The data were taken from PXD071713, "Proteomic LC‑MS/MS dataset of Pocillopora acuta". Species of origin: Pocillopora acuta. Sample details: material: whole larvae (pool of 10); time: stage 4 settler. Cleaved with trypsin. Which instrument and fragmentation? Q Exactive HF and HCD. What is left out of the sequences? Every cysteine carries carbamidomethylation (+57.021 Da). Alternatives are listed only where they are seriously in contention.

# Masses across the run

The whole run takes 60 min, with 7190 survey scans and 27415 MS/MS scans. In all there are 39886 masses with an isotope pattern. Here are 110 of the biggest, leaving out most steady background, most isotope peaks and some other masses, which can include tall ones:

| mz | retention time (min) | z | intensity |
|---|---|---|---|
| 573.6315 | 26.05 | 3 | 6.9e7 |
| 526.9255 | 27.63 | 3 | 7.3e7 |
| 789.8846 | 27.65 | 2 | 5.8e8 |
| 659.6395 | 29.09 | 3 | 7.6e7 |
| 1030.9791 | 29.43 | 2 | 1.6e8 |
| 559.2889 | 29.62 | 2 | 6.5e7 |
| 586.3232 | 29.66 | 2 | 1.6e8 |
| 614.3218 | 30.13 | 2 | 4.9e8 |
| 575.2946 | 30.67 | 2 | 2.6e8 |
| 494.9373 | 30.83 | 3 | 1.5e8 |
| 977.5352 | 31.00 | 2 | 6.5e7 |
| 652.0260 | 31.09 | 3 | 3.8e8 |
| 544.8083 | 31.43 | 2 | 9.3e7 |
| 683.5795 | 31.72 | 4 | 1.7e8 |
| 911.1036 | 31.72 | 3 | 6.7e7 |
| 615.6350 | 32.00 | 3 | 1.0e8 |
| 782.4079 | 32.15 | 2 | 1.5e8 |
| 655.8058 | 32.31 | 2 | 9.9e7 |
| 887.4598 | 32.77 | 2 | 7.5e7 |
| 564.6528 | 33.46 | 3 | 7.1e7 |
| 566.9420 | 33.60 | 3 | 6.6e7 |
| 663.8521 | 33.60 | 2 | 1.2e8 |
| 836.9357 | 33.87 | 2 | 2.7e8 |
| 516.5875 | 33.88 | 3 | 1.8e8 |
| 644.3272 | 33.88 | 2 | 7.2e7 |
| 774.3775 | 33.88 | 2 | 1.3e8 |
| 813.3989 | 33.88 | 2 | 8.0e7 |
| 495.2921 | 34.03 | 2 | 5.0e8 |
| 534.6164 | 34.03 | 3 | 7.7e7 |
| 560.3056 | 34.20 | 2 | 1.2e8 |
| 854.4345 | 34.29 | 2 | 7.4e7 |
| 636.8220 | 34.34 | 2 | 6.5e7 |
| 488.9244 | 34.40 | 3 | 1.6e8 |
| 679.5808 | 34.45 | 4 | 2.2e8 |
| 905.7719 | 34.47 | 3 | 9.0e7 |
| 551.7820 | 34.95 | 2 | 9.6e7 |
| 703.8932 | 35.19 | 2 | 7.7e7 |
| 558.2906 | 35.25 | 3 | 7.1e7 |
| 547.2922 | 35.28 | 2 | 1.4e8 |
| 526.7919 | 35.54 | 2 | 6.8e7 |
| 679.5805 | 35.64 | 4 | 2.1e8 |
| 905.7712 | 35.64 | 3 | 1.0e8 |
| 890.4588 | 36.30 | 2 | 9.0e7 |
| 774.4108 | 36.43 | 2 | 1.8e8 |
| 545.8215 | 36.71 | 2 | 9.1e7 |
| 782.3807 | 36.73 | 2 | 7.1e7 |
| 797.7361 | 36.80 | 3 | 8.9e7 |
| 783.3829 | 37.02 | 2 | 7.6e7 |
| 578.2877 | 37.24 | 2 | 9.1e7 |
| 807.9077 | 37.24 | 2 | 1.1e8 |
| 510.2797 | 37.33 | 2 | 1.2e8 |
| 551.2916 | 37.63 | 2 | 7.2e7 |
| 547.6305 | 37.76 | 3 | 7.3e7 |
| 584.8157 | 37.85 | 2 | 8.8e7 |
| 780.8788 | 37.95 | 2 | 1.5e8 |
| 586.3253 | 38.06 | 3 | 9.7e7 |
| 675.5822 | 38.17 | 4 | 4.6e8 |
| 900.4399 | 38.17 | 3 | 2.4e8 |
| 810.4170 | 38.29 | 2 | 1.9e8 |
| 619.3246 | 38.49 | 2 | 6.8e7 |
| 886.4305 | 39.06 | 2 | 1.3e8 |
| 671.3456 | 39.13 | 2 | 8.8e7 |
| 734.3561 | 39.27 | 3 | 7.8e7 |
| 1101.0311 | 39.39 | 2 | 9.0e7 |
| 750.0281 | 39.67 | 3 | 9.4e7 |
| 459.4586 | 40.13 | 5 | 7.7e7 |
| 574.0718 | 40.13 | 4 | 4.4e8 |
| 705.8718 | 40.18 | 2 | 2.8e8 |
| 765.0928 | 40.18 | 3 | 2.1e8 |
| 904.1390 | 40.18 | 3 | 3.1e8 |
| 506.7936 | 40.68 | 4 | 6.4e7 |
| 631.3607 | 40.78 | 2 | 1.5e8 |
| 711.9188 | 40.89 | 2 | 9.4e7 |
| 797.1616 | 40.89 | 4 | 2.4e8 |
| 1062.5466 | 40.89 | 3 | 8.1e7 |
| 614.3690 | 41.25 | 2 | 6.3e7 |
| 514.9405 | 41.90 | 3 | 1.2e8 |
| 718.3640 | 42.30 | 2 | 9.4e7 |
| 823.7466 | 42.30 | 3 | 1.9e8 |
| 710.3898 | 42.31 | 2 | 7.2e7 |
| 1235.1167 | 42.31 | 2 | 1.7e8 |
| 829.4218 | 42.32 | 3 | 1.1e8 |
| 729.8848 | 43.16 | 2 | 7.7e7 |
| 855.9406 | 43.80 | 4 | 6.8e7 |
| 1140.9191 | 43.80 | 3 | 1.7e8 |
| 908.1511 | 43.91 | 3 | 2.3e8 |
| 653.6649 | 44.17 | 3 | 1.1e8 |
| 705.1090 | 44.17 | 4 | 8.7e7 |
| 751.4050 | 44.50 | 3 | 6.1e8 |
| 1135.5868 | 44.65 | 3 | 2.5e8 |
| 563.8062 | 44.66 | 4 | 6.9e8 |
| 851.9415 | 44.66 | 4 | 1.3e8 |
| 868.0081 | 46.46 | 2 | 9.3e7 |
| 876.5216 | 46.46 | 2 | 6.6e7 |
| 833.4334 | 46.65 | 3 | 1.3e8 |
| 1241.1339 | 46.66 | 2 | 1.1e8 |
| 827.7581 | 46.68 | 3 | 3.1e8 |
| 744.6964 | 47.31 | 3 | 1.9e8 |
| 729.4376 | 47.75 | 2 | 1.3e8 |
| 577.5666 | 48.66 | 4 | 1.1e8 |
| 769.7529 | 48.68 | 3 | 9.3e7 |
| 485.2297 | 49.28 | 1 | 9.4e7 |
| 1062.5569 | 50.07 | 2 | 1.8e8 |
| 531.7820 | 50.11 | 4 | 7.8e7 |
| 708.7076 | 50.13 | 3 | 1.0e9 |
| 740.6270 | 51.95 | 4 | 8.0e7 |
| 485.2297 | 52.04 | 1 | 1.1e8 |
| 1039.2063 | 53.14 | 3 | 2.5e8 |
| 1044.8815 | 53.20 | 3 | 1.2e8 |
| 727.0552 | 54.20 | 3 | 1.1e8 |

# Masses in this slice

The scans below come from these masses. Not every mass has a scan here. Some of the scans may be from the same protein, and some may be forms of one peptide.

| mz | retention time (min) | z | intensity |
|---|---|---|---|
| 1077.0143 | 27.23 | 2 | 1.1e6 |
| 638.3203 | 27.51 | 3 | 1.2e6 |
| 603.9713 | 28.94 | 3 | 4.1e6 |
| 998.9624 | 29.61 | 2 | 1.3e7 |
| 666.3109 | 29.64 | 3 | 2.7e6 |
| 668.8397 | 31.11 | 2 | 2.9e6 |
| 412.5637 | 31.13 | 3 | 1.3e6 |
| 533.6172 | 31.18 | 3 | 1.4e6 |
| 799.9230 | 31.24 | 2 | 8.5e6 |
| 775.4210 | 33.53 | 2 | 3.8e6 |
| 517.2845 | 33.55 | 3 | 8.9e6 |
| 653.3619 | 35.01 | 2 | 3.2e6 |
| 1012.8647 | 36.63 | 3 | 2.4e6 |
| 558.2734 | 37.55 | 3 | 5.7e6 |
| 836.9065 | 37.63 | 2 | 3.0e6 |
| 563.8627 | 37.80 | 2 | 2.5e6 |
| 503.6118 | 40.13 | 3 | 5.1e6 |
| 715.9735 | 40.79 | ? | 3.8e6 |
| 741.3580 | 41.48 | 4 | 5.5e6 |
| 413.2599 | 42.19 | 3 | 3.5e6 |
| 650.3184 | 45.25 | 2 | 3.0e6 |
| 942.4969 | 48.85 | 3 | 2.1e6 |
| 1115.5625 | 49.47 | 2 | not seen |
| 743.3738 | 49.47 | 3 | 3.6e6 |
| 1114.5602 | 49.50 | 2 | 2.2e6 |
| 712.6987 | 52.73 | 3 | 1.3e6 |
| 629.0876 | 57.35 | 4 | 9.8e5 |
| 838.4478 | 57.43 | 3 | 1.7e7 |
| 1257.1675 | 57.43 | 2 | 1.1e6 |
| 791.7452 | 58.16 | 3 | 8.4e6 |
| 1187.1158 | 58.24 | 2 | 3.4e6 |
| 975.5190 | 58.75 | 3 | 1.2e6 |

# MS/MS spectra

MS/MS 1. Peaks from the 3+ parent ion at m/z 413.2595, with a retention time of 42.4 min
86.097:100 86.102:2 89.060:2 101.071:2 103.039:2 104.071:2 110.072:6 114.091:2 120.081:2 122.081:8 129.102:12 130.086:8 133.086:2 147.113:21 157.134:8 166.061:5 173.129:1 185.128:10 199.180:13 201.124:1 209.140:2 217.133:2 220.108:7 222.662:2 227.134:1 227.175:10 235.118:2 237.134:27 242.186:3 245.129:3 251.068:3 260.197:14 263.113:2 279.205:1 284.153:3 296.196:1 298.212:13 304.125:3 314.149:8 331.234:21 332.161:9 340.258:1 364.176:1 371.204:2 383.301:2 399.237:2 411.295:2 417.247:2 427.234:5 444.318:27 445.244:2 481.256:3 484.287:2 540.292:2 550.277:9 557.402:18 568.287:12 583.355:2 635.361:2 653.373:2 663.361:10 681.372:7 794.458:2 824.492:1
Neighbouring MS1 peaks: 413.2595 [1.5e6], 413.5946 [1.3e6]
Putative peptide: VHPFSILLALK
Estimated confidence: very strong
Other contenders: none
Protein: TROVE domain-containing protein (pdam_00015976, A0A3M6TSH3, Pocillopora damicornis)
Assignments:
* 86.10 = imm. L/I
* 110.07 = imm. H
* 120.08 = imm. F
* 129.10 = y1-H2O
* 130.09 = y1-NH3
* 147.11 = y1
* 157.13 = LA-CO internal
* 173.13 = SI-CO internal
* 185.13 = LA internal
* 199.18 = IL-CO internal
* 201.12 = SI internal
* 209.14 = a2
* 217.13 = PF-CO internal
* 222.66 = y4²⁺
* 227.18 = IL internal
* 235.12 = HP internal
* 237.13 = b2
* 242.19 = y2-H2O
* 245.13 = PF internal
* 260.20 = y2
* 279.21 = y5²⁺
* 298.21 = LLA internal
* 314.15 = PFS-H2O internal
* 331.23 = y3
* 332.16 = PFS internal
* 340.26 = ILL internal
* 411.30 = ILLA internal
* 444.32 = y4
* 445.24 = PFSI internal
* 481.26 = b4
* 540.29 = a5
* 550.28 = b5-H2O
* 557.40 = y5
* 568.29 = b5
* 653.37 = a6
* 663.36 = b6-H2O
* 681.37 = b6
* 794.46 = b7

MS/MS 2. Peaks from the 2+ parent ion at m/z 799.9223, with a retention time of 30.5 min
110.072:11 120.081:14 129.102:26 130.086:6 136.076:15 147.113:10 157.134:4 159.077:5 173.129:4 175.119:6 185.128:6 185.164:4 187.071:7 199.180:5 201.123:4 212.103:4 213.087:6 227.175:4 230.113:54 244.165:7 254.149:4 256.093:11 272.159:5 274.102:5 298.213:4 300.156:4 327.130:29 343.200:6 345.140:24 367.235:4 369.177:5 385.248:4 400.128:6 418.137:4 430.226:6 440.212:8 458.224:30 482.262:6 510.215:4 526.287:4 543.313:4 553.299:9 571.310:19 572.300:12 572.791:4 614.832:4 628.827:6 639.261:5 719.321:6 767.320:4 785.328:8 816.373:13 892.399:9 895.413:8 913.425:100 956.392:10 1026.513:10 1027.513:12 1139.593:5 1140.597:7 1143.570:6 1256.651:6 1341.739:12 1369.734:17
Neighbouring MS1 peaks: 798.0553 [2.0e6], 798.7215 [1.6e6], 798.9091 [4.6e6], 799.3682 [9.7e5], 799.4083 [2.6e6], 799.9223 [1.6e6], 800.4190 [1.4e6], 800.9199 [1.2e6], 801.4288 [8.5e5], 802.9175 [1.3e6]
Putative peptide: RLEKGESIDDLIPN
Estimated confidence: strong
Other contenders: none
Protein: creatine kinase (pdam_00009166, A0A3M6TTQ9, Pocillopora damicornis)
Assignments:
* 212.10 = y2-H2O
* 213.09 = y2-NH3
* 230.11 = y2
* 343.20 = y3
* 553.30 = y5-H2O
* 571.31 = y5
* 628.83 = b11²⁺
* 1143.57 = b10
* 1256.65 = b11
* 1341.74 = a12
* 1369.73 = b12
Likely co-fragmented peptide: DASAILLPPGEEEQK [z=2] - y1 147.11, b2 187.07, b3 274.10, b4 345.14, b5 458.22, y6 719.32, y7 816.37, y8 913.43, y9 1026.51, y10 1139.59

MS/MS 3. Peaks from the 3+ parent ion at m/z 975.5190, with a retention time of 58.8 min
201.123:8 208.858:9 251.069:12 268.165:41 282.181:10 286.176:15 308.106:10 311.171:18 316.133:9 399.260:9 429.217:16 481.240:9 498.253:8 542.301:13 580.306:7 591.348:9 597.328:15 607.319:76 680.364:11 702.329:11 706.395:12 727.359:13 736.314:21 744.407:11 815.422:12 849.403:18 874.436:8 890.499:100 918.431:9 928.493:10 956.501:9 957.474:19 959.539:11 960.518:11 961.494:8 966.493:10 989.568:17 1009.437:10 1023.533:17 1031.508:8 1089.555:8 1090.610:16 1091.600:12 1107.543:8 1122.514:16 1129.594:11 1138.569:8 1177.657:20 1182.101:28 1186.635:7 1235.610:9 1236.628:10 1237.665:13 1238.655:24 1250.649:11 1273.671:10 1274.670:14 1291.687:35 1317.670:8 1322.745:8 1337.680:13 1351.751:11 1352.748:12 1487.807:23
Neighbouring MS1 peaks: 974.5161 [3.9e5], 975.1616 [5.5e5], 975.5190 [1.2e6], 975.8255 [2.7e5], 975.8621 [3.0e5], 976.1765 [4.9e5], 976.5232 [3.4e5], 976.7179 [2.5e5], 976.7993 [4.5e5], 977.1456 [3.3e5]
Putative peptide: ATLIPGGSESLVFTTLSGGIGM[+15.9949]LVPFTSR
Estimated confidence: strong
Other contenders: none
Protein: Splicing factor 3B subunit 3 (PMEA_00029267, A0AAU9W2D1, Pocillopora meandrina)
Assignments:
* 268.17 = b3-H2O
* 286.18 = b3
* 399.26 = b4
* 597.33 = y11²⁺
* 607.32 = y5
* 706.40 = y6
* 966.49 = y8
* 1023.53 = y9
* 1186.64 = y23²⁺
* 1250.65 = y12
* 1337.68 = y13

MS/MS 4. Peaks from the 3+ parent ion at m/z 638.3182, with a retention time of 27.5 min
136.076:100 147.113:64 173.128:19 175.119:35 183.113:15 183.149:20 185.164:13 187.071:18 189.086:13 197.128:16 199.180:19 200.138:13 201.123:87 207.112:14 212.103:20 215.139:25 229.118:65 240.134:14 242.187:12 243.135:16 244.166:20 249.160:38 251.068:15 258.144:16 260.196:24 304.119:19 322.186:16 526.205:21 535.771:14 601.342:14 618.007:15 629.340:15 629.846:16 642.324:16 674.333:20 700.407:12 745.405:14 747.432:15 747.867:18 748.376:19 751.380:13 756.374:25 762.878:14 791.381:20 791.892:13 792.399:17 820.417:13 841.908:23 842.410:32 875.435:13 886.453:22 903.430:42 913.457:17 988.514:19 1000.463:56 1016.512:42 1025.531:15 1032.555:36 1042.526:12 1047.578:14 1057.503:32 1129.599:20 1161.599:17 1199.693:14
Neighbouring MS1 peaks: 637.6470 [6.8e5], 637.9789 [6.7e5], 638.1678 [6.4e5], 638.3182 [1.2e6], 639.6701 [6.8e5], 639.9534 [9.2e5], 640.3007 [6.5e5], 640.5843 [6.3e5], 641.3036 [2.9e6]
Putative peptide: VETSFDAEGEVTKIEEK isolated at M+2
Estimated confidence: very strong
Other contenders: none
Protein: Endosomal/lysosomal potassium channel TMEM175 (PMEA_00017837, A0AAU9X637, Pocillopora meandrina)
Assignments:
* 147.11 = y1
* 201.12 = a2
* 229.12 = b2
* 258.14 = y2-H2O
* 674.33 = y12²⁺
* 747.87 = y13²⁺
* 748.38 = y13²⁺ M+1
* 791.38 = y14²⁺
* 841.91 = y15²⁺
* 842.41 = y15²⁺ M+1
* 1032.56 = y9
* 1161.60 = y10

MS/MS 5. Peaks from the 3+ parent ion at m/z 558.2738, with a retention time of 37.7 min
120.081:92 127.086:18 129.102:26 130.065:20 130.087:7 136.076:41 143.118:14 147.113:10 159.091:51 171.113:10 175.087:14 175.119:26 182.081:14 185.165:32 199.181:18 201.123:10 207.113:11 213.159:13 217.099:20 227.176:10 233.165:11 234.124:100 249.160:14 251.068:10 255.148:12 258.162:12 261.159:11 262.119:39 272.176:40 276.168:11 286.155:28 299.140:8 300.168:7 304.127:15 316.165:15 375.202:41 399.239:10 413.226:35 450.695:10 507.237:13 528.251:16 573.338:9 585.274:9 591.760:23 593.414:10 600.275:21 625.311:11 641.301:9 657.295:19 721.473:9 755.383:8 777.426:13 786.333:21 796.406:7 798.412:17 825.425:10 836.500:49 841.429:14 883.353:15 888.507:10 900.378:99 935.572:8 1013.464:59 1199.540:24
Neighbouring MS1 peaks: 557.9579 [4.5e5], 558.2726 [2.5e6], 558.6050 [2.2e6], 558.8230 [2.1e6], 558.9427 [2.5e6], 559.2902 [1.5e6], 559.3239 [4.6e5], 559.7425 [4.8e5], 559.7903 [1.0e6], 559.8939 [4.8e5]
Putative peptide: NFLVWINEEDHTR
Estimated confidence: very strong
Other contenders: none
Protein: creatine kinase (pdam_00009166, A0A3M6TTQ9, Pocillopora damicornis)
Assignments:
* 120.08 = imm. F
* 159.09 = imm. W
* 175.12 = y1
* 185.17 = LV-CO internal
* 207.11 = y3²⁺
* 213.16 = LV internal
* 233.17 = FL-CO internal
* 234.12 = a2
* 258.16 = VW-CO internal
* 261.16 = FL internal
* 262.12 = b2
* 272.18 = WI-CO internal
* 276.17 = y2
* 286.16 = VW internal
* 300.17 = WI internal
* 375.20 = b3
* 399.24 = LVW internal
* 413.23 = y3
* 450.70 = y7²⁺
* 507.24 = y8²⁺
* 528.25 = y4
* 591.76 = y9-NH3²⁺
* 600.28 = y9²⁺
* 641.30 = y10-NH3²⁺
* 657.30 = y5
* 786.33 = y6
* 883.35 = y7-NH3
* 900.38 = y7
* 1013.46 = y8
* 1199.54 = y9

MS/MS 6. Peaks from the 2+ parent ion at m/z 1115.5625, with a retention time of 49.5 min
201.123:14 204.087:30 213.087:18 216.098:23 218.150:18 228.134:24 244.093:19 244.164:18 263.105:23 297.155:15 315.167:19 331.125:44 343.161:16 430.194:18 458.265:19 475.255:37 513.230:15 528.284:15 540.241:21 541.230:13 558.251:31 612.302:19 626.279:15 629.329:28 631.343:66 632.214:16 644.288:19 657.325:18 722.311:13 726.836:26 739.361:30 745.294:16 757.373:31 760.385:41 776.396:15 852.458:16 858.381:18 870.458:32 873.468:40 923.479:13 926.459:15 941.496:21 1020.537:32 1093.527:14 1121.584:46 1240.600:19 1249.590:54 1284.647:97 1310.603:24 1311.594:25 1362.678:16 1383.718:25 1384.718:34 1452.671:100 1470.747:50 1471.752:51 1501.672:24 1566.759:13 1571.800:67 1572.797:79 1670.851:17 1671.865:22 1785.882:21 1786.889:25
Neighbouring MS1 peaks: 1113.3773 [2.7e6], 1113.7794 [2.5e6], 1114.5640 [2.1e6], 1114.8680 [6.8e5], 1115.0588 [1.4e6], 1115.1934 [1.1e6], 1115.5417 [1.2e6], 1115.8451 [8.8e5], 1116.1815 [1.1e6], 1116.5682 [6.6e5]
Putative peptide: AGVSQDVTSVYTFLEGVEQAK isolated at M+2
Estimated confidence: very strong
Other contenders: none
Protein: TROVE domain-containing protein (pdam_00015976, A0A3M6TSH3, Pocillopora damicornis)
Assignments:
* 201.12 = y2-NH3
* 216.10 = SQ internal
* 218.15 = y2
* 228.13 = b3
* 244.09 = QD internal
* 297.16 = b4-H2O
* 315.17 = b4
* 331.13 = SQD internal
* 343.16 = QDV internal
* 430.19 = VSQD internal
* 475.26 = y4
* 540.24 = b6-H2O
* 541.23 = b6-NH3
* 558.25 = b6
* 629.33 = a7
* 631.34 = y6
* 657.33 = b7
* 760.39 = y7
* 873.47 = y8
* 926.46 = b10-H2O
* 1020.54 = y9
* 1121.58 = y10
* 1284.65 = y11
* 1383.72 = y12
* 1384.72 = y12 M+1
* 1470.75 = y13
* 1471.75 = y13 M+1
* 1571.80 = y14
* 1572.80 = y14 M+1
* 1670.85 = y15
* 1671.87 = y15 M+1
* 1785.88 = y16
* 1786.89 = y16 M+1

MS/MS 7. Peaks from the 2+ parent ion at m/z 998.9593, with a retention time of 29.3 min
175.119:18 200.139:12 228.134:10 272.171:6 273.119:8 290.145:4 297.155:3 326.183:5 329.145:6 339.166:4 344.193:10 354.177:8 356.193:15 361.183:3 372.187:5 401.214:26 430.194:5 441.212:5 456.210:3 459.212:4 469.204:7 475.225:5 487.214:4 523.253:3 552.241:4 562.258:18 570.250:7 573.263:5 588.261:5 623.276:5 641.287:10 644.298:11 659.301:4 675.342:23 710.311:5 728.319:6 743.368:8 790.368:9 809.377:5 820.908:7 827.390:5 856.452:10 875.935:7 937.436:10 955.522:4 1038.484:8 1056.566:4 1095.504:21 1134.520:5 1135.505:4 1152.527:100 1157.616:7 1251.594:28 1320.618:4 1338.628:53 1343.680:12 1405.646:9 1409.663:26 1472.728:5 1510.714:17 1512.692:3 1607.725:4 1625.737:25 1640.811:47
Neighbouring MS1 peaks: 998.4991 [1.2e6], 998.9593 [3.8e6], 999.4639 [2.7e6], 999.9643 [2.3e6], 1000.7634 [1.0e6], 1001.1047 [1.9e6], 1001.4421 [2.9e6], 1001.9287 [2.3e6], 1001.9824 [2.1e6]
Putative peptide: GTGGVDTASVGGTFDISNADR
Estimated confidence: very strong
Other contenders: none
Protein: creatine kinase (pdam_00009166, A0A3M6TTQ9, Pocillopora damicornis)
Assignments:
* 175.12 = y1
* 273.12 = b4
* 290.15 = y2
* 329.15 = GGVD internal
* 344.19 = a5
* 354.18 = b5-H2O
* 361.18 = y3
* 372.19 = b5
* 430.19 = DISN internal
* 469.20 = b6-H2O
* 475.23 = y4
* 487.21 = b6
* 562.26 = y5
* 570.25 = b7-H2O
* 588.26 = b7
* 641.29 = b8-H2O
* 659.30 = b8
* 675.34 = y6
* 728.32 = b9-H2O
* 790.37 = y7
* 827.39 = b10-H2O
* 937.44 = y8
* 1038.48 = y9
* 1095.50 = y10
* 1134.52 = y11-H2O
* 1135.51 = y11-NH3
* 1152.53 = y11
* 1251.59 = y12
* 1320.62 = y13-H2O
* 1338.63 = y13
* 1409.66 = y14
* 1510.71 = y15
* 1607.73 = y16-H2O
* 1625.74 = y16

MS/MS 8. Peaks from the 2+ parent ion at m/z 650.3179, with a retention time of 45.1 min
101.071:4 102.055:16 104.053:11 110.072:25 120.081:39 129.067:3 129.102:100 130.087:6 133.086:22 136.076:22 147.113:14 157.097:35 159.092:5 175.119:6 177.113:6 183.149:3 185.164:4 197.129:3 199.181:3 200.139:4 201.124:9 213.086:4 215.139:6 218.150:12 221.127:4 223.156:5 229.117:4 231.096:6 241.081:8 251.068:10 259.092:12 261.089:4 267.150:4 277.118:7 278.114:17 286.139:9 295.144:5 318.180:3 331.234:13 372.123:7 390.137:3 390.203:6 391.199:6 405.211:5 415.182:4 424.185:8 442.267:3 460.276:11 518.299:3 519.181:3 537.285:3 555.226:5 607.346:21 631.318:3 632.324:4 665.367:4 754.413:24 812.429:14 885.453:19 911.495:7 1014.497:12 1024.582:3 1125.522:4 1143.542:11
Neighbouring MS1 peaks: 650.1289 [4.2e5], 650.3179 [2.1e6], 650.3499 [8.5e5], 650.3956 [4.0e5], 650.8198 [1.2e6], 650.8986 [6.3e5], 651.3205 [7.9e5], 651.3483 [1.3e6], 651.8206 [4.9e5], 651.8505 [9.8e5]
Putative peptide: GVEEMFFELAK
Estimated confidence: very strong
Other contenders: none
Protein: Ras-related protein Rab-21 (pdam_00014616, A0A3M6UZ49, Pocillopora damicornis)
Assignments:
* 102.06 = imm. E
* 104.05 = imm. M
* 120.08 = imm. F
* 129.10 = a2
* 130.09 = y1-NH3
* 147.11 = y1
* 157.10 = b2
* 200.14 = y2-H2O
* 201.12 = y2-NH3
* 218.15 = y2
* 229.12 = VE internal
* 231.10 = EE-CO internal
* 241.08 = EE-H2O internal
* 259.09 = EE internal
* 261.09 = EM internal
* 267.15 = FF-CO internal
* 277.12 = FE internal
* 286.14 = b3
* 295.14 = FF internal
* 331.23 = y3
* 390.20 = FEL internal
* 415.18 = b4
* 424.19 = FFE internal
* 442.27 = y4-H2O
* 460.28 = y4
* 555.23 = EMFF internal
* 607.35 = y5
* 754.41 = y6
* 885.45 = y7
* 1014.50 = y8
* 1125.52 = y9-H2O
* 1143.54 = y9

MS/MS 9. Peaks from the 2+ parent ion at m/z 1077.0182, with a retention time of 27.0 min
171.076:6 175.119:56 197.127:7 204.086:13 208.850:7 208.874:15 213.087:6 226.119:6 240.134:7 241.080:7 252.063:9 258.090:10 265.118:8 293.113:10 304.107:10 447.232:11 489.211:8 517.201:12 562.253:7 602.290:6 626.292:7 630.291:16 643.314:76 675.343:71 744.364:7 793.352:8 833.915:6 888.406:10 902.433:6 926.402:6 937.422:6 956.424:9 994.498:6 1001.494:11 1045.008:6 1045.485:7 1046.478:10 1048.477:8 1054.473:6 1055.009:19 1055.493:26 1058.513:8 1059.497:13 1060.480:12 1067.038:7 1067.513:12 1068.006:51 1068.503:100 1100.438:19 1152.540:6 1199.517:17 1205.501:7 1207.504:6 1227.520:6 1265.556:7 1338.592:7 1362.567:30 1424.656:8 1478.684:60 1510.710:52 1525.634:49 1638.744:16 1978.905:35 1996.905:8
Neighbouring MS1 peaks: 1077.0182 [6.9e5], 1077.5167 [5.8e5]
Compared with scan 7, this peptide measures about 156.12 Da heavier. Shared peaks include scan 7's y1, y5, y6, y8, y11 and y15. Moved by the same mass: that scan's b7 to 744.36 (b8 here).
Putative peptide: RGTGGVDTASVGGTFDISNADR
Estimated confidence: strong
Other contenders: none
Protein: creatine kinase (pdam_00009166, A0A3M6TTQ9, Pocillopora damicornis)
Assignments:
* 175.12 = y1
* 562.25 = y5
* 626.29 = y12²⁺
* 643.31 = b7
* 675.34 = y6
* 744.36 = b8
* 888.41 = b19-NH3²⁺
* 902.43 = b10
* 937.42 = y8
* 1001.49 = b11
* 1058.51 = b12
* 1068.01 = parent-H2O²⁺
* 1068.50 = parent-NH3²⁺
* 1152.54 = y11
* 1478.68 = b16
* 1510.71 = y15
* 1978.91 = b21
* 1996.91 = y21

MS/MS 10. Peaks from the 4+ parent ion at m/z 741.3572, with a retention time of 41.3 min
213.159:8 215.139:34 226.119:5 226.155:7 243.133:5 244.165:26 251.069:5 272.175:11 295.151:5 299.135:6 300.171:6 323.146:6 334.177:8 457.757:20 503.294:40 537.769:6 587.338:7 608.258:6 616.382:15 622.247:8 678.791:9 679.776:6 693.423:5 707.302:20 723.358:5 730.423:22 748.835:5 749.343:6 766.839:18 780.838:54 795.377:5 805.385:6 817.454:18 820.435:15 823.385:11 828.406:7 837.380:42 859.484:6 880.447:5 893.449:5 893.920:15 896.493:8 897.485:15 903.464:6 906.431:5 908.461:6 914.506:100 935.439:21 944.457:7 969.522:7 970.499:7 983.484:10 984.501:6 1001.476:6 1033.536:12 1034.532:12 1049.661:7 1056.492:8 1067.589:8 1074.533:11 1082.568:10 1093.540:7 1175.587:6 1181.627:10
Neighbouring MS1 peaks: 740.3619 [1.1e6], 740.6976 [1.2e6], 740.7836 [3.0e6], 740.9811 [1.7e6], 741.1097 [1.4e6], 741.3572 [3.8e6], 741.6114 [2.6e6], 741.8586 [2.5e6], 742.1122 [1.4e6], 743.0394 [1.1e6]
Putative peptide: GAGHSFM[+15.9949]WSEHLGFILTCPSNLGTGLR isolated at M+1
Estimated confidence: strong
Other contenders: GAGHSFMW[+15.9949]SEHLGFILTCPSNLGTGLR isolated at M+1, very weak
The fragments leave the site open.
Protein: creatine kinase (pdam_00009166, A0A3M6TTQ9, Pocillopora damicornis)
Assignments (first sequence):
* 215.14 = LT internal
* 295.15 = a4
* 299.14 = PSN internal
* 323.15 = b4
* 457.76 = y9²⁺
* 503.29 = y5
* 537.77 = y10²⁺
* 616.38 = y6
* 622.25 = b11²⁺
* 678.79 = b12²⁺
* 707.30 = b13²⁺
* 730.42 = y7
* 780.84 = b14²⁺
* 817.45 = y8
* 837.38 = b15²⁺
* 893.92 = b16²⁺
* 896.49 = y9-H2O
* 897.49 = y9-NH3
* 914.51 = y9
* 935.44 = b17-H2O²⁺
* 944.46 = b17²⁺
* 984.50 = y18-NH3²⁺
* 1074.53 = y10
* 1175.59 = y11

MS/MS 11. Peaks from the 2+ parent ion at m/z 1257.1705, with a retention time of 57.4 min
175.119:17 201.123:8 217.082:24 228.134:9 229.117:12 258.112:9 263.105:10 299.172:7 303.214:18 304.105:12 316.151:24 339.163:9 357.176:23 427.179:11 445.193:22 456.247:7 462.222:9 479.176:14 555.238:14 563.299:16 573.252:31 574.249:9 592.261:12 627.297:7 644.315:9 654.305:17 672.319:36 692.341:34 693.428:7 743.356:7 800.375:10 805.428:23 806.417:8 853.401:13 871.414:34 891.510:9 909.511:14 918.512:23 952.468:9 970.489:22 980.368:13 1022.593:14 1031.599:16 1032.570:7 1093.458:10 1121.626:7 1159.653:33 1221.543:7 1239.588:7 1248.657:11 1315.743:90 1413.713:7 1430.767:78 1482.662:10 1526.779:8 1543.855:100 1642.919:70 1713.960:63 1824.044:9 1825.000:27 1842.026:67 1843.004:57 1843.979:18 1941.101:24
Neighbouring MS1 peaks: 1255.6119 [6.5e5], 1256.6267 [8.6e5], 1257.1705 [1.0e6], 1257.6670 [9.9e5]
Putative peptide: SEVEQVQAVIDGVQLLIEMEKR
Estimated confidence: very strong
Other contenders: none
Protein: creatine kinase (pdam_00009166, A0A3M6TTQ9, Pocillopora damicornis)
Assignments:
* 175.12 = y1
* 201.12 = EV-CO internal
* 217.08 = b2
* 228.13 = QV internal
* 229.12 = EV internal
* 299.17 = VQA internal
* 303.21 = y2
* 316.15 = b3
* 357.18 = VEQ internal
* 427.18 = b4-H2O
* 445.19 = b4
* 456.25 = VEQV internal
* 555.24 = b5-H2O
* 563.30 = y4
* 573.25 = b5
* 654.31 = b6-H2O
* 672.32 = b6
* 692.34 = y5
* 800.38 = b7
* 805.43 = y6
* 853.40 = b8-H2O
* 871.41 = b8
* 918.51 = y7
* 952.47 = b9-H2O
* 970.49 = b9
* 1031.60 = y8
* 1159.65 = y9
* 1248.66 = parent-NH3²⁺
* 1315.74 = y11
* 1430.77 = y12
* 1543.86 = y13
* 1642.92 = y14
* 1713.96 = y15
* 1825.00 = y16-NH3
* 1842.03 = y16
* 1941.10 = y17

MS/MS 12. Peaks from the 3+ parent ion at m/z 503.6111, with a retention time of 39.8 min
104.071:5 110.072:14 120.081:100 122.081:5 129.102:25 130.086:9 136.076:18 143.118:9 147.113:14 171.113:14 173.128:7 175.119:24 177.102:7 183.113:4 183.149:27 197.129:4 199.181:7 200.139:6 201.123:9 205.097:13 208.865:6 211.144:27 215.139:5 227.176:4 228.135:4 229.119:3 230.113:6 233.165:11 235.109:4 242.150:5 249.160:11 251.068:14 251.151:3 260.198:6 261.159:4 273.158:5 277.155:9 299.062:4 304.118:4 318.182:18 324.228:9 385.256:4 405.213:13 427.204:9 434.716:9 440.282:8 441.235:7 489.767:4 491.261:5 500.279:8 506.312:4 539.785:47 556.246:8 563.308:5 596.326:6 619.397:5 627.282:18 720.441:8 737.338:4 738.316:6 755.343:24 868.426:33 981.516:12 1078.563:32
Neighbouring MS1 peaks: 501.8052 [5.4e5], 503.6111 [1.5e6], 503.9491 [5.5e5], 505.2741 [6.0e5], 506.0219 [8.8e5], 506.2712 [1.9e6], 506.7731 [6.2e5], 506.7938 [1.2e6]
Putative peptide: IGFLPLLQAEHDR
Estimated confidence: very strong
Other contenders: none
Protein: NADH dehydrogenase [ubiquinone] 1 alpha subcomplex subunit 13 (pdam_00020749, A0A3M6TAV8, Pocillopora damicornis)
Assignments:
* 110.07 = imm. H
* 120.08 = imm. F
* 143.12 = a2
* 171.11 = b2
* 175.12 = y1
* 183.15 = LP-CO internal
* 199.18 = LL-CO internal
* 205.10 = y3-H2O²⁺
* 211.14 = LP internal
* 227.18 = LL internal
* 233.17 = FL-CO internal
* 242.15 = LQ internal
* 261.16 = FL internal
* 318.18 = b3
* 324.23 = LPL internal
* 427.20 = y3
* 434.72 = y7²⁺
* 491.26 = y8²⁺
* 539.79 = y9²⁺
* 556.25 = y4
* 596.33 = y10²⁺
* 627.28 = y5
* 737.34 = y6-H2O
* 738.32 = y6-NH3
* 755.34 = y6
* 868.43 = y7
* 981.52 = y8
* 1078.56 = y9

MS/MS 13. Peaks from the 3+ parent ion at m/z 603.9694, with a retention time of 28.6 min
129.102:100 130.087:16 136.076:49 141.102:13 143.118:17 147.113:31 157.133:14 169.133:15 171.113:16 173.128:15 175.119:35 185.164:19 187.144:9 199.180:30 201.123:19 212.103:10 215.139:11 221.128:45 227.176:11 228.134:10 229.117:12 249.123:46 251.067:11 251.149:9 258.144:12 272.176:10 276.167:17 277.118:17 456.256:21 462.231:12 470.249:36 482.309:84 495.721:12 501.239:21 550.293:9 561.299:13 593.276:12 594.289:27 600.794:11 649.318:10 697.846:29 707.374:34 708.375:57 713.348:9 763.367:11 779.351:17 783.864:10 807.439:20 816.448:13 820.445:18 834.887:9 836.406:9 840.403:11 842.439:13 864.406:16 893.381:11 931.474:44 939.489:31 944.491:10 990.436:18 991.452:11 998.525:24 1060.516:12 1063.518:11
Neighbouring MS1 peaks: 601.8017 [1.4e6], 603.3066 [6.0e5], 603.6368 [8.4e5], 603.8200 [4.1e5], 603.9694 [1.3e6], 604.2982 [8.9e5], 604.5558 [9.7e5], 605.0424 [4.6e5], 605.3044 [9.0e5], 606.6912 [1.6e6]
Putative peptide: LLDDHLIPNADTEESK
Estimated confidence: very strong
Other contenders: none
Protein: 14-3-3 domain-containing protein (PMEA_00004097, A0AAU9WCK4, Pocillopora meandrina)
Assignments:
* 129.10 = y1-H2O
* 130.09 = y1-NH3
* 147.11 = y1
* 199.18 = a2
* 227.18 = b2
* 495.72 = y9²⁺
* 593.28 = y5
* 594.29 = b5
* 600.79 = b11-NH3²⁺
* 707.37 = b6
* 779.35 = y7
* 820.45 = b7
* 840.40 = y15-NH3²⁺
* 893.38 = y8
* 990.44 = y9

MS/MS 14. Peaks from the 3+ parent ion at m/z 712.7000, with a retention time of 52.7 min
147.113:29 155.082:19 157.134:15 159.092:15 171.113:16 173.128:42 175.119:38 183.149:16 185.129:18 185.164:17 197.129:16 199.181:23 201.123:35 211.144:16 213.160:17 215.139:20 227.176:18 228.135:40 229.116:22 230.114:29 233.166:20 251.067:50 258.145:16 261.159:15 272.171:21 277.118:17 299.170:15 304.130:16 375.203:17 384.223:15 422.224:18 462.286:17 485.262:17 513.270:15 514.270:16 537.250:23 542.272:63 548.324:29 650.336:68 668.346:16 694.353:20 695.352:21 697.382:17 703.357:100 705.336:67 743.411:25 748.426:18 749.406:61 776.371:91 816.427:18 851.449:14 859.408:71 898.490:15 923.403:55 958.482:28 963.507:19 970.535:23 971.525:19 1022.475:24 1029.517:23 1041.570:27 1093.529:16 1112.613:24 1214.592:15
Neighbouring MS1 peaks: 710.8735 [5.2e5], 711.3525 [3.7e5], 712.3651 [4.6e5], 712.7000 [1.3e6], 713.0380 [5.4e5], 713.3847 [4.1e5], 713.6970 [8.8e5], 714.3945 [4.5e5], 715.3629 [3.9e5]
Putative peptide: GPSGIALFLGGAAVM[+15.9949]AYGFYR isolated at M+2
Estimated confidence: very strong
Other contenders: none
Protein: NADH dehydrogenase [ubiquinone] 1 alpha subcomplex subunit 13 (pdam_00020749, A0A3M6TAV8, Pocillopora damicornis)
Assignments:
* 155.08 = b2
* 175.12 = y1
* 228.14 = LGG internal
* 258.15 = SGI internal
* 299.17 = LGGA internal
* 375.20 = FLGG internal
* 542.27 = y4
* 705.34 = y5
* 743.41 = b8
* 776.37 = y6
* 859.41 = y7-CH4SO
* 923.40 = y7
* 958.48 = y8-CH4SO
* 970.54 = b11
* 1022.48 = y8
* 1029.52 = y9-CH4SO
* 1041.57 = b12
* 1112.61 = b13
* 1214.59 = y12-CH4SO

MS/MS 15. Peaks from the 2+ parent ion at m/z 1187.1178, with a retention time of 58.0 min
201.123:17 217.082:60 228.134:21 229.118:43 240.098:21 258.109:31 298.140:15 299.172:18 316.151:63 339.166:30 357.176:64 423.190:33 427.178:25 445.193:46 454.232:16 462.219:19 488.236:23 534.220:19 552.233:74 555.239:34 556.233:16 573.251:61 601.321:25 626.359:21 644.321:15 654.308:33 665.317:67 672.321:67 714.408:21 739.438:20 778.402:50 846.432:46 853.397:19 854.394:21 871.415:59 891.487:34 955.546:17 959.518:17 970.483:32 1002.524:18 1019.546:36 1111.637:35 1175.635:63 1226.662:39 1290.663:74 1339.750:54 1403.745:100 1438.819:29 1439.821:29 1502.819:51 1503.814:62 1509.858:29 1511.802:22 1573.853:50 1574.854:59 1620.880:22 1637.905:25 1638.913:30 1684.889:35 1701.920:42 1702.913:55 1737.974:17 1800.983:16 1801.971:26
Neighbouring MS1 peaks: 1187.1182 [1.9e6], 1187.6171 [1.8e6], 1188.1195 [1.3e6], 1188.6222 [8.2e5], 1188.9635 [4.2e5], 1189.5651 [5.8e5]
Against scan 11, this peptide measures about 140.11 Da lighter. Shared peaks include that scan's b2, b3, b4, b5, b6, b8 and b9. Shifted by that mass: that scan's y4 to 423.19 (y3 here), y5 to 552.23 (y4 here), y6 to 665.32 (y5 here), y7 to 778.40 (y6 here), y8 to 891.49 (y7 here).
Putative peptide: SEVEQVQAVIDGVQLLIEM[+15.9949]EK
Estimated confidence: very strong
Other contenders: none
Protein: creatine kinase (pdam_00009166, A0A3M6TTQ9, Pocillopora damicornis)
Assignments:
* 201.12 = EV-CO internal
* 217.08 = b2
* 228.13 = QV internal
* 229.12 = EV internal
* 240.10 = EQ-H2O internal
* 258.11 = EQ internal
* 298.14 = b3-H2O
* 299.17 = VQA internal
* 316.15 = b3
* 339.17 = VEQ-H2O internal
* 357.18 = VEQ internal
* 423.19 = y3
* 445.19 = b4
* 488.24 = y4-CH4SO
* 534.22 = y4-H2O
* 552.23 = y4
* 555.24 = b5-H2O
* 573.25 = b5
* 601.32 = y5-CH4SO
* 644.32 = a6
* 654.31 = b6-H2O
* 665.32 = y5
* 672.32 = b6
* 714.41 = y6-CH4SO
* 778.40 = y6
* 854.39 = b8-NH3
* 871.42 = b8
* 891.49 = y7
* 955.55 = y8-CH4SO
* 970.48 = b9
* 1002.52 = y8-NH3
* 1019.55 = y8
* 1111.64 = y10-CH4SO
* 1175.64 = y10
* 1226.66 = y11-CH4SO
* 1290.66 = y11
* 1339.75 = y12-CH4SO
* 1403.75 = y12
* 1438.82 = y13-CH4SO
* 1439.82 = y13-CH4SO M+1
* 1502.82 = y13
* 1503.81 = y13 M+1
* 1509.86 = y14-CH4SO
* 1573.85 = y14
* 1574.85 = y14 M+1
* 1637.91 = y15-CH4SO
* 1638.91 = y15-CH4SO M+1
* 1684.89 = y15-NH3
* 1701.92 = y15
* 1702.91 = y15 M+1
* 1800.98 = y16
* 1801.97 = y16 M+1

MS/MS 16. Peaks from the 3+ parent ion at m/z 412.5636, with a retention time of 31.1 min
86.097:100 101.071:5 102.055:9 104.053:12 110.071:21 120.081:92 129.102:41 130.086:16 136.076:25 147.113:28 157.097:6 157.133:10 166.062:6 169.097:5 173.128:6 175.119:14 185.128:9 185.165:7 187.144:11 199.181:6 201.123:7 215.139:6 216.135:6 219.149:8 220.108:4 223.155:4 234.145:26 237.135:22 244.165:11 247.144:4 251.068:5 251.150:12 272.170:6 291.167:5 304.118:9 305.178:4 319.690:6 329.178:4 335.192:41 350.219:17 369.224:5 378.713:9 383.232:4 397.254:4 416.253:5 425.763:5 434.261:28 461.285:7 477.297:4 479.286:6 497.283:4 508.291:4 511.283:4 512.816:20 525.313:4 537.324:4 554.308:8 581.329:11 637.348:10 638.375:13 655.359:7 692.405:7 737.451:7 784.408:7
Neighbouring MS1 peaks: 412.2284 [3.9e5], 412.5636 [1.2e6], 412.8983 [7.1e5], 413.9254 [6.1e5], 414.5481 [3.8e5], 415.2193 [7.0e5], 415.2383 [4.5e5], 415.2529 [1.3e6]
Putative peptide: VHLFGTFVTSK
Estimated confidence: very strong
Other contenders: none
Protein: Carbonic anhydrase (pdam_00018791, A0A3M6V359, Pocillopora damicornis)
Assignments:
* 86.10 = imm. L/I
* 110.07 = imm. H
* 120.08 = imm. F
* 129.10 = y1-H2O
* 130.09 = y1-NH3
* 147.11 = y1
* 173.13 = VT-CO internal
* 201.12 = VT internal
* 216.14 = y2-H2O
* 219.15 = FV-CO internal
* 223.16 = HL-CO internal
* 234.15 = y2
* 237.14 = b2
* 247.14 = FV internal
* 251.15 = HL internal
* 291.17 = y5²⁺
* 335.19 = y3
* 350.22 = b3
* 416.25 = y4-H2O
* 434.26 = y4
* 497.28 = b4
* 554.31 = b5
* 581.33 = y5
* 637.35 = b6-H2O
* 655.36 = b6
* 784.41 = b7-H2O

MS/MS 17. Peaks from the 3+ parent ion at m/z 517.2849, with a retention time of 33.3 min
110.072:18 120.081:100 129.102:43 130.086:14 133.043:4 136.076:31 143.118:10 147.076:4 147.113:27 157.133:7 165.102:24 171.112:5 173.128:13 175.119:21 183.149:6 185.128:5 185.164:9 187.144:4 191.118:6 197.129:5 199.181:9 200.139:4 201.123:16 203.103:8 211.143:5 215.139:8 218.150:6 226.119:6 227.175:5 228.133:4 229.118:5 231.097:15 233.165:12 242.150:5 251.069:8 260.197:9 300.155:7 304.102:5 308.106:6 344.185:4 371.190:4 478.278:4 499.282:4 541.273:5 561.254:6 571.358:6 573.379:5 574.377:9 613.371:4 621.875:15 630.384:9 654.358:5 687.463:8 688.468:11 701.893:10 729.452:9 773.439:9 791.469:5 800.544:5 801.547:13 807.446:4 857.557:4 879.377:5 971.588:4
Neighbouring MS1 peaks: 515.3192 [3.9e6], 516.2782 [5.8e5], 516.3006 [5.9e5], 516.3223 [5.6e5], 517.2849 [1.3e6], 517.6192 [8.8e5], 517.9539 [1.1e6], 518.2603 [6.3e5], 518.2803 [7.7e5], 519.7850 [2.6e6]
Putative peptide: FCTGLNKVEQLIK
Estimated confidence: very strong
Other contenders: none
Protein: creatine kinase (pdam_00009166, A0A3M6TTQ9, Pocillopora damicornis)
Assignments:
* 120.08 = imm. F
* 129.10 = y1-H2O
* 130.09 = y1-NH3
* 133.04 = imm. C(cam)
* 147.11 = y1
* 187.14 = y3²⁺
* 260.20 = y2
* 308.11 = b2
* 371.19 = EQL internal
* 561.25 = b5-H2O
* 621.88 = y11²⁺
* 630.38 = y5
* 701.89 = y12²⁺
* 729.45 = y6
* 971.59 = y8

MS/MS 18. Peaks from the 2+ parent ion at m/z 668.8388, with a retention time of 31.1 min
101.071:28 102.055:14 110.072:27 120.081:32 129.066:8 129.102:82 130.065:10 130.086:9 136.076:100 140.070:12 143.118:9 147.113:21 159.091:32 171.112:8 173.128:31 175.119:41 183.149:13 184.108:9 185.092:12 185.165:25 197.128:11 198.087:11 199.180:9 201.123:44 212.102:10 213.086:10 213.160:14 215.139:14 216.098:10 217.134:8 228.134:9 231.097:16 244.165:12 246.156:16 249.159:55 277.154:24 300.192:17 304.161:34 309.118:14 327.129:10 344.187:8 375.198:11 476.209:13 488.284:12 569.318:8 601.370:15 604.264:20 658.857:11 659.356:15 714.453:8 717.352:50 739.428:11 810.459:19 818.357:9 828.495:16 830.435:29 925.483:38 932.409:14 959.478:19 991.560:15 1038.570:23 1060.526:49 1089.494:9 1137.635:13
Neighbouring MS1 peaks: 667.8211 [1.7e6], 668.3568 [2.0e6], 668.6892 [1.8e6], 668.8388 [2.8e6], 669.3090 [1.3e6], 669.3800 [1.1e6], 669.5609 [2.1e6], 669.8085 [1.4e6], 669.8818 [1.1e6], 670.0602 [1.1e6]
Putative peptide: YLTEILQGDER
Estimated confidence: very strong
Other contenders: none
Protein: 14-3-3 domain-containing protein (PMEA_00004097, A0AAU9WCK4, Pocillopora meandrina)
Assignments:
* 101.07 = imm. Q
* 102.06 = imm. E
* 136.08 = imm. Y
* 175.12 = y1
* 249.16 = a2
* 277.15 = b2
* 304.16 = y2
* 476.21 = y4
* 604.26 = y5
* 717.35 = y6
* 830.44 = y7
* 959.48 = y8
* 1060.53 = y9
Likely co-fragmented peptide: SIVIDASGHLLGR [z=2] - b2 201.12, b3 300.19, y8 810.46, y9 925.48, y10 1038.57, y11 1137.64

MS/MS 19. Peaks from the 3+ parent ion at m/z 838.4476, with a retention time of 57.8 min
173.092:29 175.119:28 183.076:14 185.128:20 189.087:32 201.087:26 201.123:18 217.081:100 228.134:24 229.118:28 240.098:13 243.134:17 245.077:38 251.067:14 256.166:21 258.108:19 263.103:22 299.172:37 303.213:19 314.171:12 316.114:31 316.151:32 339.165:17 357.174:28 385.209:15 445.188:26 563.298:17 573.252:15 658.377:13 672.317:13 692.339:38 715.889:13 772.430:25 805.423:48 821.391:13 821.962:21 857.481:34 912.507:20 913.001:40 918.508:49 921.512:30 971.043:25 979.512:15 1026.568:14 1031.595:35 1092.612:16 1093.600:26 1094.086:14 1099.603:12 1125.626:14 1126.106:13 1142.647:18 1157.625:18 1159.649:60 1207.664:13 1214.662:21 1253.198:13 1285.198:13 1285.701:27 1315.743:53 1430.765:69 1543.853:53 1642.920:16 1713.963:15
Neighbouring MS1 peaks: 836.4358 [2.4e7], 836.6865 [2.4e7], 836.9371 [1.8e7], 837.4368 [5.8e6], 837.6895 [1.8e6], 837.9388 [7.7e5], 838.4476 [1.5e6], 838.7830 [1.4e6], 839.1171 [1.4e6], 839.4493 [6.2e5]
The same neutral mass as scan 11, in a different charge state and at about the same time. The peaks in common include that scan's y7, y8, y9, y11, y12, y13, y14 and y15.
Putative peptide: SEVEQVQAVIDGVQLLIEMEKR
Estimated confidence: very strong
Other contenders: none
Protein: creatine kinase (pdam_00009166, A0A3M6TTQ9, Pocillopora damicornis)
Assignments:
* 175.12 = y1
* 189.09 = a2
* 201.12 = EV-CO internal
* 217.08 = b2
* 228.13 = QV internal
* 229.12 = EV internal
* 240.10 = EQ-H2O internal
* 243.13 = IE internal
* 258.11 = EQ internal
* 299.17 = VQA internal
* 303.21 = y2
* 316.15 = b3
* 339.17 = VEQ-H2O internal
* 357.17 = VEQ internal
* 385.21 = VIDG internal
* 445.19 = b4
* 563.30 = y4
* 573.25 = b5
* 658.38 = y11²⁺
* 672.32 = b6
* 692.34 = y5
* 715.89 = y12²⁺
* 772.43 = y13²⁺
* 805.42 = y6
* 821.96 = y14²⁺
* 857.48 = y15²⁺
* 912.51 = y16-H2O²⁺
* 913.00 = y16-NH3²⁺
* 918.51 = y7
* 921.51 = y16²⁺
* 971.04 = y17²⁺
* 1026.57 = y18-NH3²⁺
* 1031.60 = y8
* 1099.60 = y19²⁺
* 1159.65 = y9
* 1315.74 = y11
* 1430.77 = y12
* 1543.85 = y13
* 1642.92 = y14
* 1713.96 = y15

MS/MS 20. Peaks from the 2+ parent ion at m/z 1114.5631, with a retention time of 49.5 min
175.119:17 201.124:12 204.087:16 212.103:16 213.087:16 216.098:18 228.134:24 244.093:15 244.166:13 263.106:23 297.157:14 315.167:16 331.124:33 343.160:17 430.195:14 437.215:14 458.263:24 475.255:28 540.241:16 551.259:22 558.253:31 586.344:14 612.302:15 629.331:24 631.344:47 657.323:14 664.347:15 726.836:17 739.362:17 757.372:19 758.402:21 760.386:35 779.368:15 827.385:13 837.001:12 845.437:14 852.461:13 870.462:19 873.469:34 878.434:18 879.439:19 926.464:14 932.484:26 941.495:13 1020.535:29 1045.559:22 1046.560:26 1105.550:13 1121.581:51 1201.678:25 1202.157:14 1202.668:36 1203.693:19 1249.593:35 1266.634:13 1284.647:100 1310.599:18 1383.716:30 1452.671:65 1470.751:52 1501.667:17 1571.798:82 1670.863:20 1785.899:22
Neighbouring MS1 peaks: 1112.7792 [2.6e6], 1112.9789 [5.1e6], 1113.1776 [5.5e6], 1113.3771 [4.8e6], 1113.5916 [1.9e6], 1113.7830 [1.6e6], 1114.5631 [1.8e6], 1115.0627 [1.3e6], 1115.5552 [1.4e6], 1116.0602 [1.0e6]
Putative peptide: AGVSQDVTSVYTFLEGVEQAK
Estimated confidence: strong
Other contenders: none
Protein: TROVE domain-containing protein (pdam_00015976, A0A3M6TSH3, Pocillopora damicornis)
Assignments:
* 201.12 = y2-NH3
* 216.10 = SQ internal
* 228.13 = b3
* 244.09 = QD internal
* 297.16 = b4-H2O
* 315.17 = b4
* 331.12 = SQD internal
* 343.16 = QDV internal
* 430.20 = VSQD internal
* 475.26 = y4
* 540.24 = b6-H2O
* 558.25 = b6
* 629.33 = a7
* 631.34 = y6
* 657.32 = b7
* 760.39 = y7
* 827.39 = b9-H2O
* 873.47 = y8
* 926.46 = b10-H2O
* 1020.54 = y9
* 1105.55 = parent-H2O²⁺
* 1121.58 = y10
* 1266.63 = y11-H2O
* 1284.65 = y11
* 1383.72 = y12
* 1470.75 = y13
* 1571.80 = y14
* 1670.86 = y15
* 1785.90 = y16

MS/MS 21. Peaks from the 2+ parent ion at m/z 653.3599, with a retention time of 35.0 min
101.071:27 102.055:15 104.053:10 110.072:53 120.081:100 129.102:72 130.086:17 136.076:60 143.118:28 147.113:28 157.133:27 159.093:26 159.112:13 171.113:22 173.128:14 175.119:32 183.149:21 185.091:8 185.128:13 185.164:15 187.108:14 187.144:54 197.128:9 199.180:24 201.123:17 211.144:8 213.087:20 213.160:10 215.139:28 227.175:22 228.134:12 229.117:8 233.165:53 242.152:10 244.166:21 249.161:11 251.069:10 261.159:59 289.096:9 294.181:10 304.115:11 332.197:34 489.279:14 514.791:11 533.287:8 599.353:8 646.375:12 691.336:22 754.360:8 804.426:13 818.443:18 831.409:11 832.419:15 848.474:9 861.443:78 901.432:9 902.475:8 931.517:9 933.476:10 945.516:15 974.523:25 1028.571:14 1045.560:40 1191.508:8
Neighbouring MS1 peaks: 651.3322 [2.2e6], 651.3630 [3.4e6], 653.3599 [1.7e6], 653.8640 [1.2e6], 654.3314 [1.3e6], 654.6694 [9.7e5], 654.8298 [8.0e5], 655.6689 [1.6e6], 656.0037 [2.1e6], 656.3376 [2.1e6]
Putative peptide: FLAIGLSDNTVR
Estimated confidence: very strong
Other contenders: none
Protein: Splicing factor 3B subunit 3 (PMEA_00029267, A0AAU9W2D1, Pocillopora meandrina)
Assignments:
* 120.08 = imm. F
* 175.12 = y1
* 233.17 = a2
* 242.15 = AIG internal
* 261.16 = b2
* 332.20 = b3
* 489.28 = y4
* 691.34 = y6
* 804.43 = y7
* 861.44 = y8
* 974.52 = y9
* 1045.56 = y10

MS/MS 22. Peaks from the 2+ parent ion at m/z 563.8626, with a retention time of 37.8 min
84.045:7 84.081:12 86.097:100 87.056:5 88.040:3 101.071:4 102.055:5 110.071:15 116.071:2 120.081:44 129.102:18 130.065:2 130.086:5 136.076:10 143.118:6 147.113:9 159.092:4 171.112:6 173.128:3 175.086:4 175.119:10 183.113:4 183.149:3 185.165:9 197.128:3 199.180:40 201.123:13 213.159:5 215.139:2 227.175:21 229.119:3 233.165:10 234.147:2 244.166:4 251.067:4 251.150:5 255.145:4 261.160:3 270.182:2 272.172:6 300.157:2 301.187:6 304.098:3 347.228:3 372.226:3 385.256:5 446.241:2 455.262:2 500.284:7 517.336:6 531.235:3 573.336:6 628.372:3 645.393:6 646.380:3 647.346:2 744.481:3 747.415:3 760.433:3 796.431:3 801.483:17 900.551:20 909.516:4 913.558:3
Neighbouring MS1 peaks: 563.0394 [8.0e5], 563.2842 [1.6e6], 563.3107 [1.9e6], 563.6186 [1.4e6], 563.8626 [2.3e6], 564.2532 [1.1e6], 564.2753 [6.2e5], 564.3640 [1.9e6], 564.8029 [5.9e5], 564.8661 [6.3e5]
Putative peptide: LIVGVQGLLSK
Estimated confidence: very strong
Other contenders: none
Protein: Golgi SNAP receptor complex member 2 (pdam_00016319, A0A3M6V006, Pocillopora damicornis)
Assignments:
* 84.05 = imm. Q-NH3
* 84.08 = imm. K-NH3
* 86.10 = imm. L/I
* 101.07 = imm. Q
* 129.10 = y1-H2O
* 130.09 = y1-NH3
* 143.12 = GL-CO internal
* 147.11 = y1
* 171.11 = GL internal
* 173.13 = LS-CO internal
* 183.11 = LS-H2O internal
* 185.17 = IV-CO internal
* 199.18 = a2
* 201.12 = LS internal
* 213.16 = IV internal
* 227.18 = b2
* 234.15 = y2
* 270.18 = IVG internal
* 347.23 = y3
* 517.34 = y5
* 628.37 = y6-NH3
* 645.39 = y6
* 801.48 = y8
* 900.55 = y9

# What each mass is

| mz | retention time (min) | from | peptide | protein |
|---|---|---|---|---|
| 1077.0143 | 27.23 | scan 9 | RGTGGVDTASVGGTFDISNADR | creatine kinase (A0A3M6TTQ9) |
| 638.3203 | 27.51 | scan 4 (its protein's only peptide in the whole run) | VETSFDAEGEVTKIEEK isolated at M+2 | Endosomal/lysosomal potassium channel TMEM175 (A0AAU9X637) (rests on one peptide) |
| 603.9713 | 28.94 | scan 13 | LLDDHLIPNADTEESK | 14-3-3 domain-containing protein (A0AAU9WCK4) |
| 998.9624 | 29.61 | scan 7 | GTGGVDTASVGGTFDISNADR | creatine kinase (A0A3M6TTQ9) |
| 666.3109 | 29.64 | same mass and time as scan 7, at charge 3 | GTGGVDTASVGGTFDISNADR | creatine kinase (A0A3M6TTQ9) |
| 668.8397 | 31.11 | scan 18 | YLTEILQGDER | 14-3-3 domain-containing protein (A0AAU9WCK4) |
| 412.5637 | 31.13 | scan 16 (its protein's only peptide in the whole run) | VHLFGTFVTSK | Carbonic anhydrase (A0A3M6V359) (rests on one peptide) |
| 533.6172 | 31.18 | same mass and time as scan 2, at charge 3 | RLEKGESIDDLIPN | creatine kinase (A0A3M6TTQ9) |
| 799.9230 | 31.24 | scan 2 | RLEKGESIDDLIPN | creatine kinase (A0A3M6TTQ9) |
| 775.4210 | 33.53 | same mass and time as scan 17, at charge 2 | FCTGLNKVEQLIK | creatine kinase (A0A3M6TTQ9) |
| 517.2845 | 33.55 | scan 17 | FCTGLNKVEQLIK | creatine kinase (A0A3M6TTQ9) |
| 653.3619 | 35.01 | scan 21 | FLAIGLSDNTVR | Splicing factor 3B subunit 3 (A0AAU9W2D1) |
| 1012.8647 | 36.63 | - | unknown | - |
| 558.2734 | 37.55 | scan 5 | NFLVWINEEDHTR | creatine kinase (A0A3M6TTQ9) |
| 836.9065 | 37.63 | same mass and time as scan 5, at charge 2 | NFLVWINEEDHTR | creatine kinase (A0A3M6TTQ9) |
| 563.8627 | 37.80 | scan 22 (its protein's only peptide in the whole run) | LIVGVQGLLSK | Golgi SNAP receptor complex member 2 (A0A3M6V006) (rests on one peptide) |
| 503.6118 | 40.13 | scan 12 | IGFLPLLQAEHDR | NADH dehydrogenase [ubiquinone] 1 alpha subcomplex subunit 13 (A0A3M6TAV8) |
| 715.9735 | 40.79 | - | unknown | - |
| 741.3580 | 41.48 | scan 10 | GAGHSFM[+15.9949]WSEHLGFILTCPSNLGTGLR isolated at M+1 (site uncertain) | creatine kinase (A0A3M6TTQ9) |
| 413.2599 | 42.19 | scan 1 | VHPFSILLALK | TROVE domain-containing protein (A0A3M6TSH3) |
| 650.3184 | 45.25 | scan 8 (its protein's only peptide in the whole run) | GVEEMFFELAK | Ras-related protein Rab-21 (A0A3M6UZ49) (rests on one peptide) |
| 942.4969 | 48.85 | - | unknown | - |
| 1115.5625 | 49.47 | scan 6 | AGVSQDVTSVYTFLEGVEQAK isolated at M+2 | TROVE domain-containing protein (A0A3M6TSH3) |
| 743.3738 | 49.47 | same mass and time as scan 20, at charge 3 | AGVSQDVTSVYTFLEGVEQAK | TROVE domain-containing protein (A0A3M6TSH3) |
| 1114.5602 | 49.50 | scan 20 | AGVSQDVTSVYTFLEGVEQAK | TROVE domain-containing protein (A0A3M6TSH3) |
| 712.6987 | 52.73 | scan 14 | GPSGIALFLGGAAVM[+15.9949]AYGFYR isolated at M+2 | NADH dehydrogenase [ubiquinone] 1 alpha subcomplex subunit 13 (A0A3M6TAV8) |
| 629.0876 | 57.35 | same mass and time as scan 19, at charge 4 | SEVEQVQAVIDGVQLLIEMEKR | creatine kinase (A0A3M6TTQ9) |
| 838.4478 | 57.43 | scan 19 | SEVEQVQAVIDGVQLLIEMEKR | creatine kinase (A0A3M6TTQ9) |
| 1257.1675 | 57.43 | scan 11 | SEVEQVQAVIDGVQLLIEMEKR | creatine kinase (A0A3M6TTQ9) |
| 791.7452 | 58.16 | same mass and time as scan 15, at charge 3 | SEVEQVQAVIDGVQLLIEM[+15.9949]EK | creatine kinase (A0A3M6TTQ9) |
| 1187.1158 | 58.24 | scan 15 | SEVEQVQAVIDGVQLLIEM[+15.9949]EK | creatine kinase (A0A3M6TTQ9) |
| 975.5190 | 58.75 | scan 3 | ATLIPGGSESLVFTTLSGGIGM[+15.9949]LVPFTSR | Splicing factor 3B subunit 3 (A0AAU9W2D1) |

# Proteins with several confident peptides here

- Scans 1, 6 and 20: 2 peptides of TROVE domain-containing protein (pdam_00015976, A0A3M6TSH3, Pocillopora damicornis). These scans cover residues 228-248 and 330-340 of its 549 residues.
- Scans 2, 5, 7, 9, 10, 11, 15, 17 and 19: 8 peptides of creatine kinase (pdam_00009166, A0A3M6TTQ9, Pocillopora damicornis). These scans cover residues 220-232, 249-288, 317-338 and 342-376 of its 376 residues.
- Scans 3 and 21: 2 peptides of Splicing factor 3B subunit 3 (PMEA_00029267, A0AAU9W2D1, Pocillopora meandrina). These scans cover residues 604-615 and 1104-1132 of its 1214 residues.
- Scans 12 and 14: 2 peptides of NADH dehydrogenase [ubiquinone] 1 alpha subcomplex subunit 13 (pdam_00020749, A0A3M6TAV8, Pocillopora damicornis). These scans cover residues 33-53 and 73-85 of its 131 residues.
- Scans 13 and 18: 2 peptides of 14-3-3 domain-containing protein (PMEA_00004097, A0AAU9WCK4, Pocillopora meandrina). These scans cover residues 105-120 and 133-143 of its 247 residues.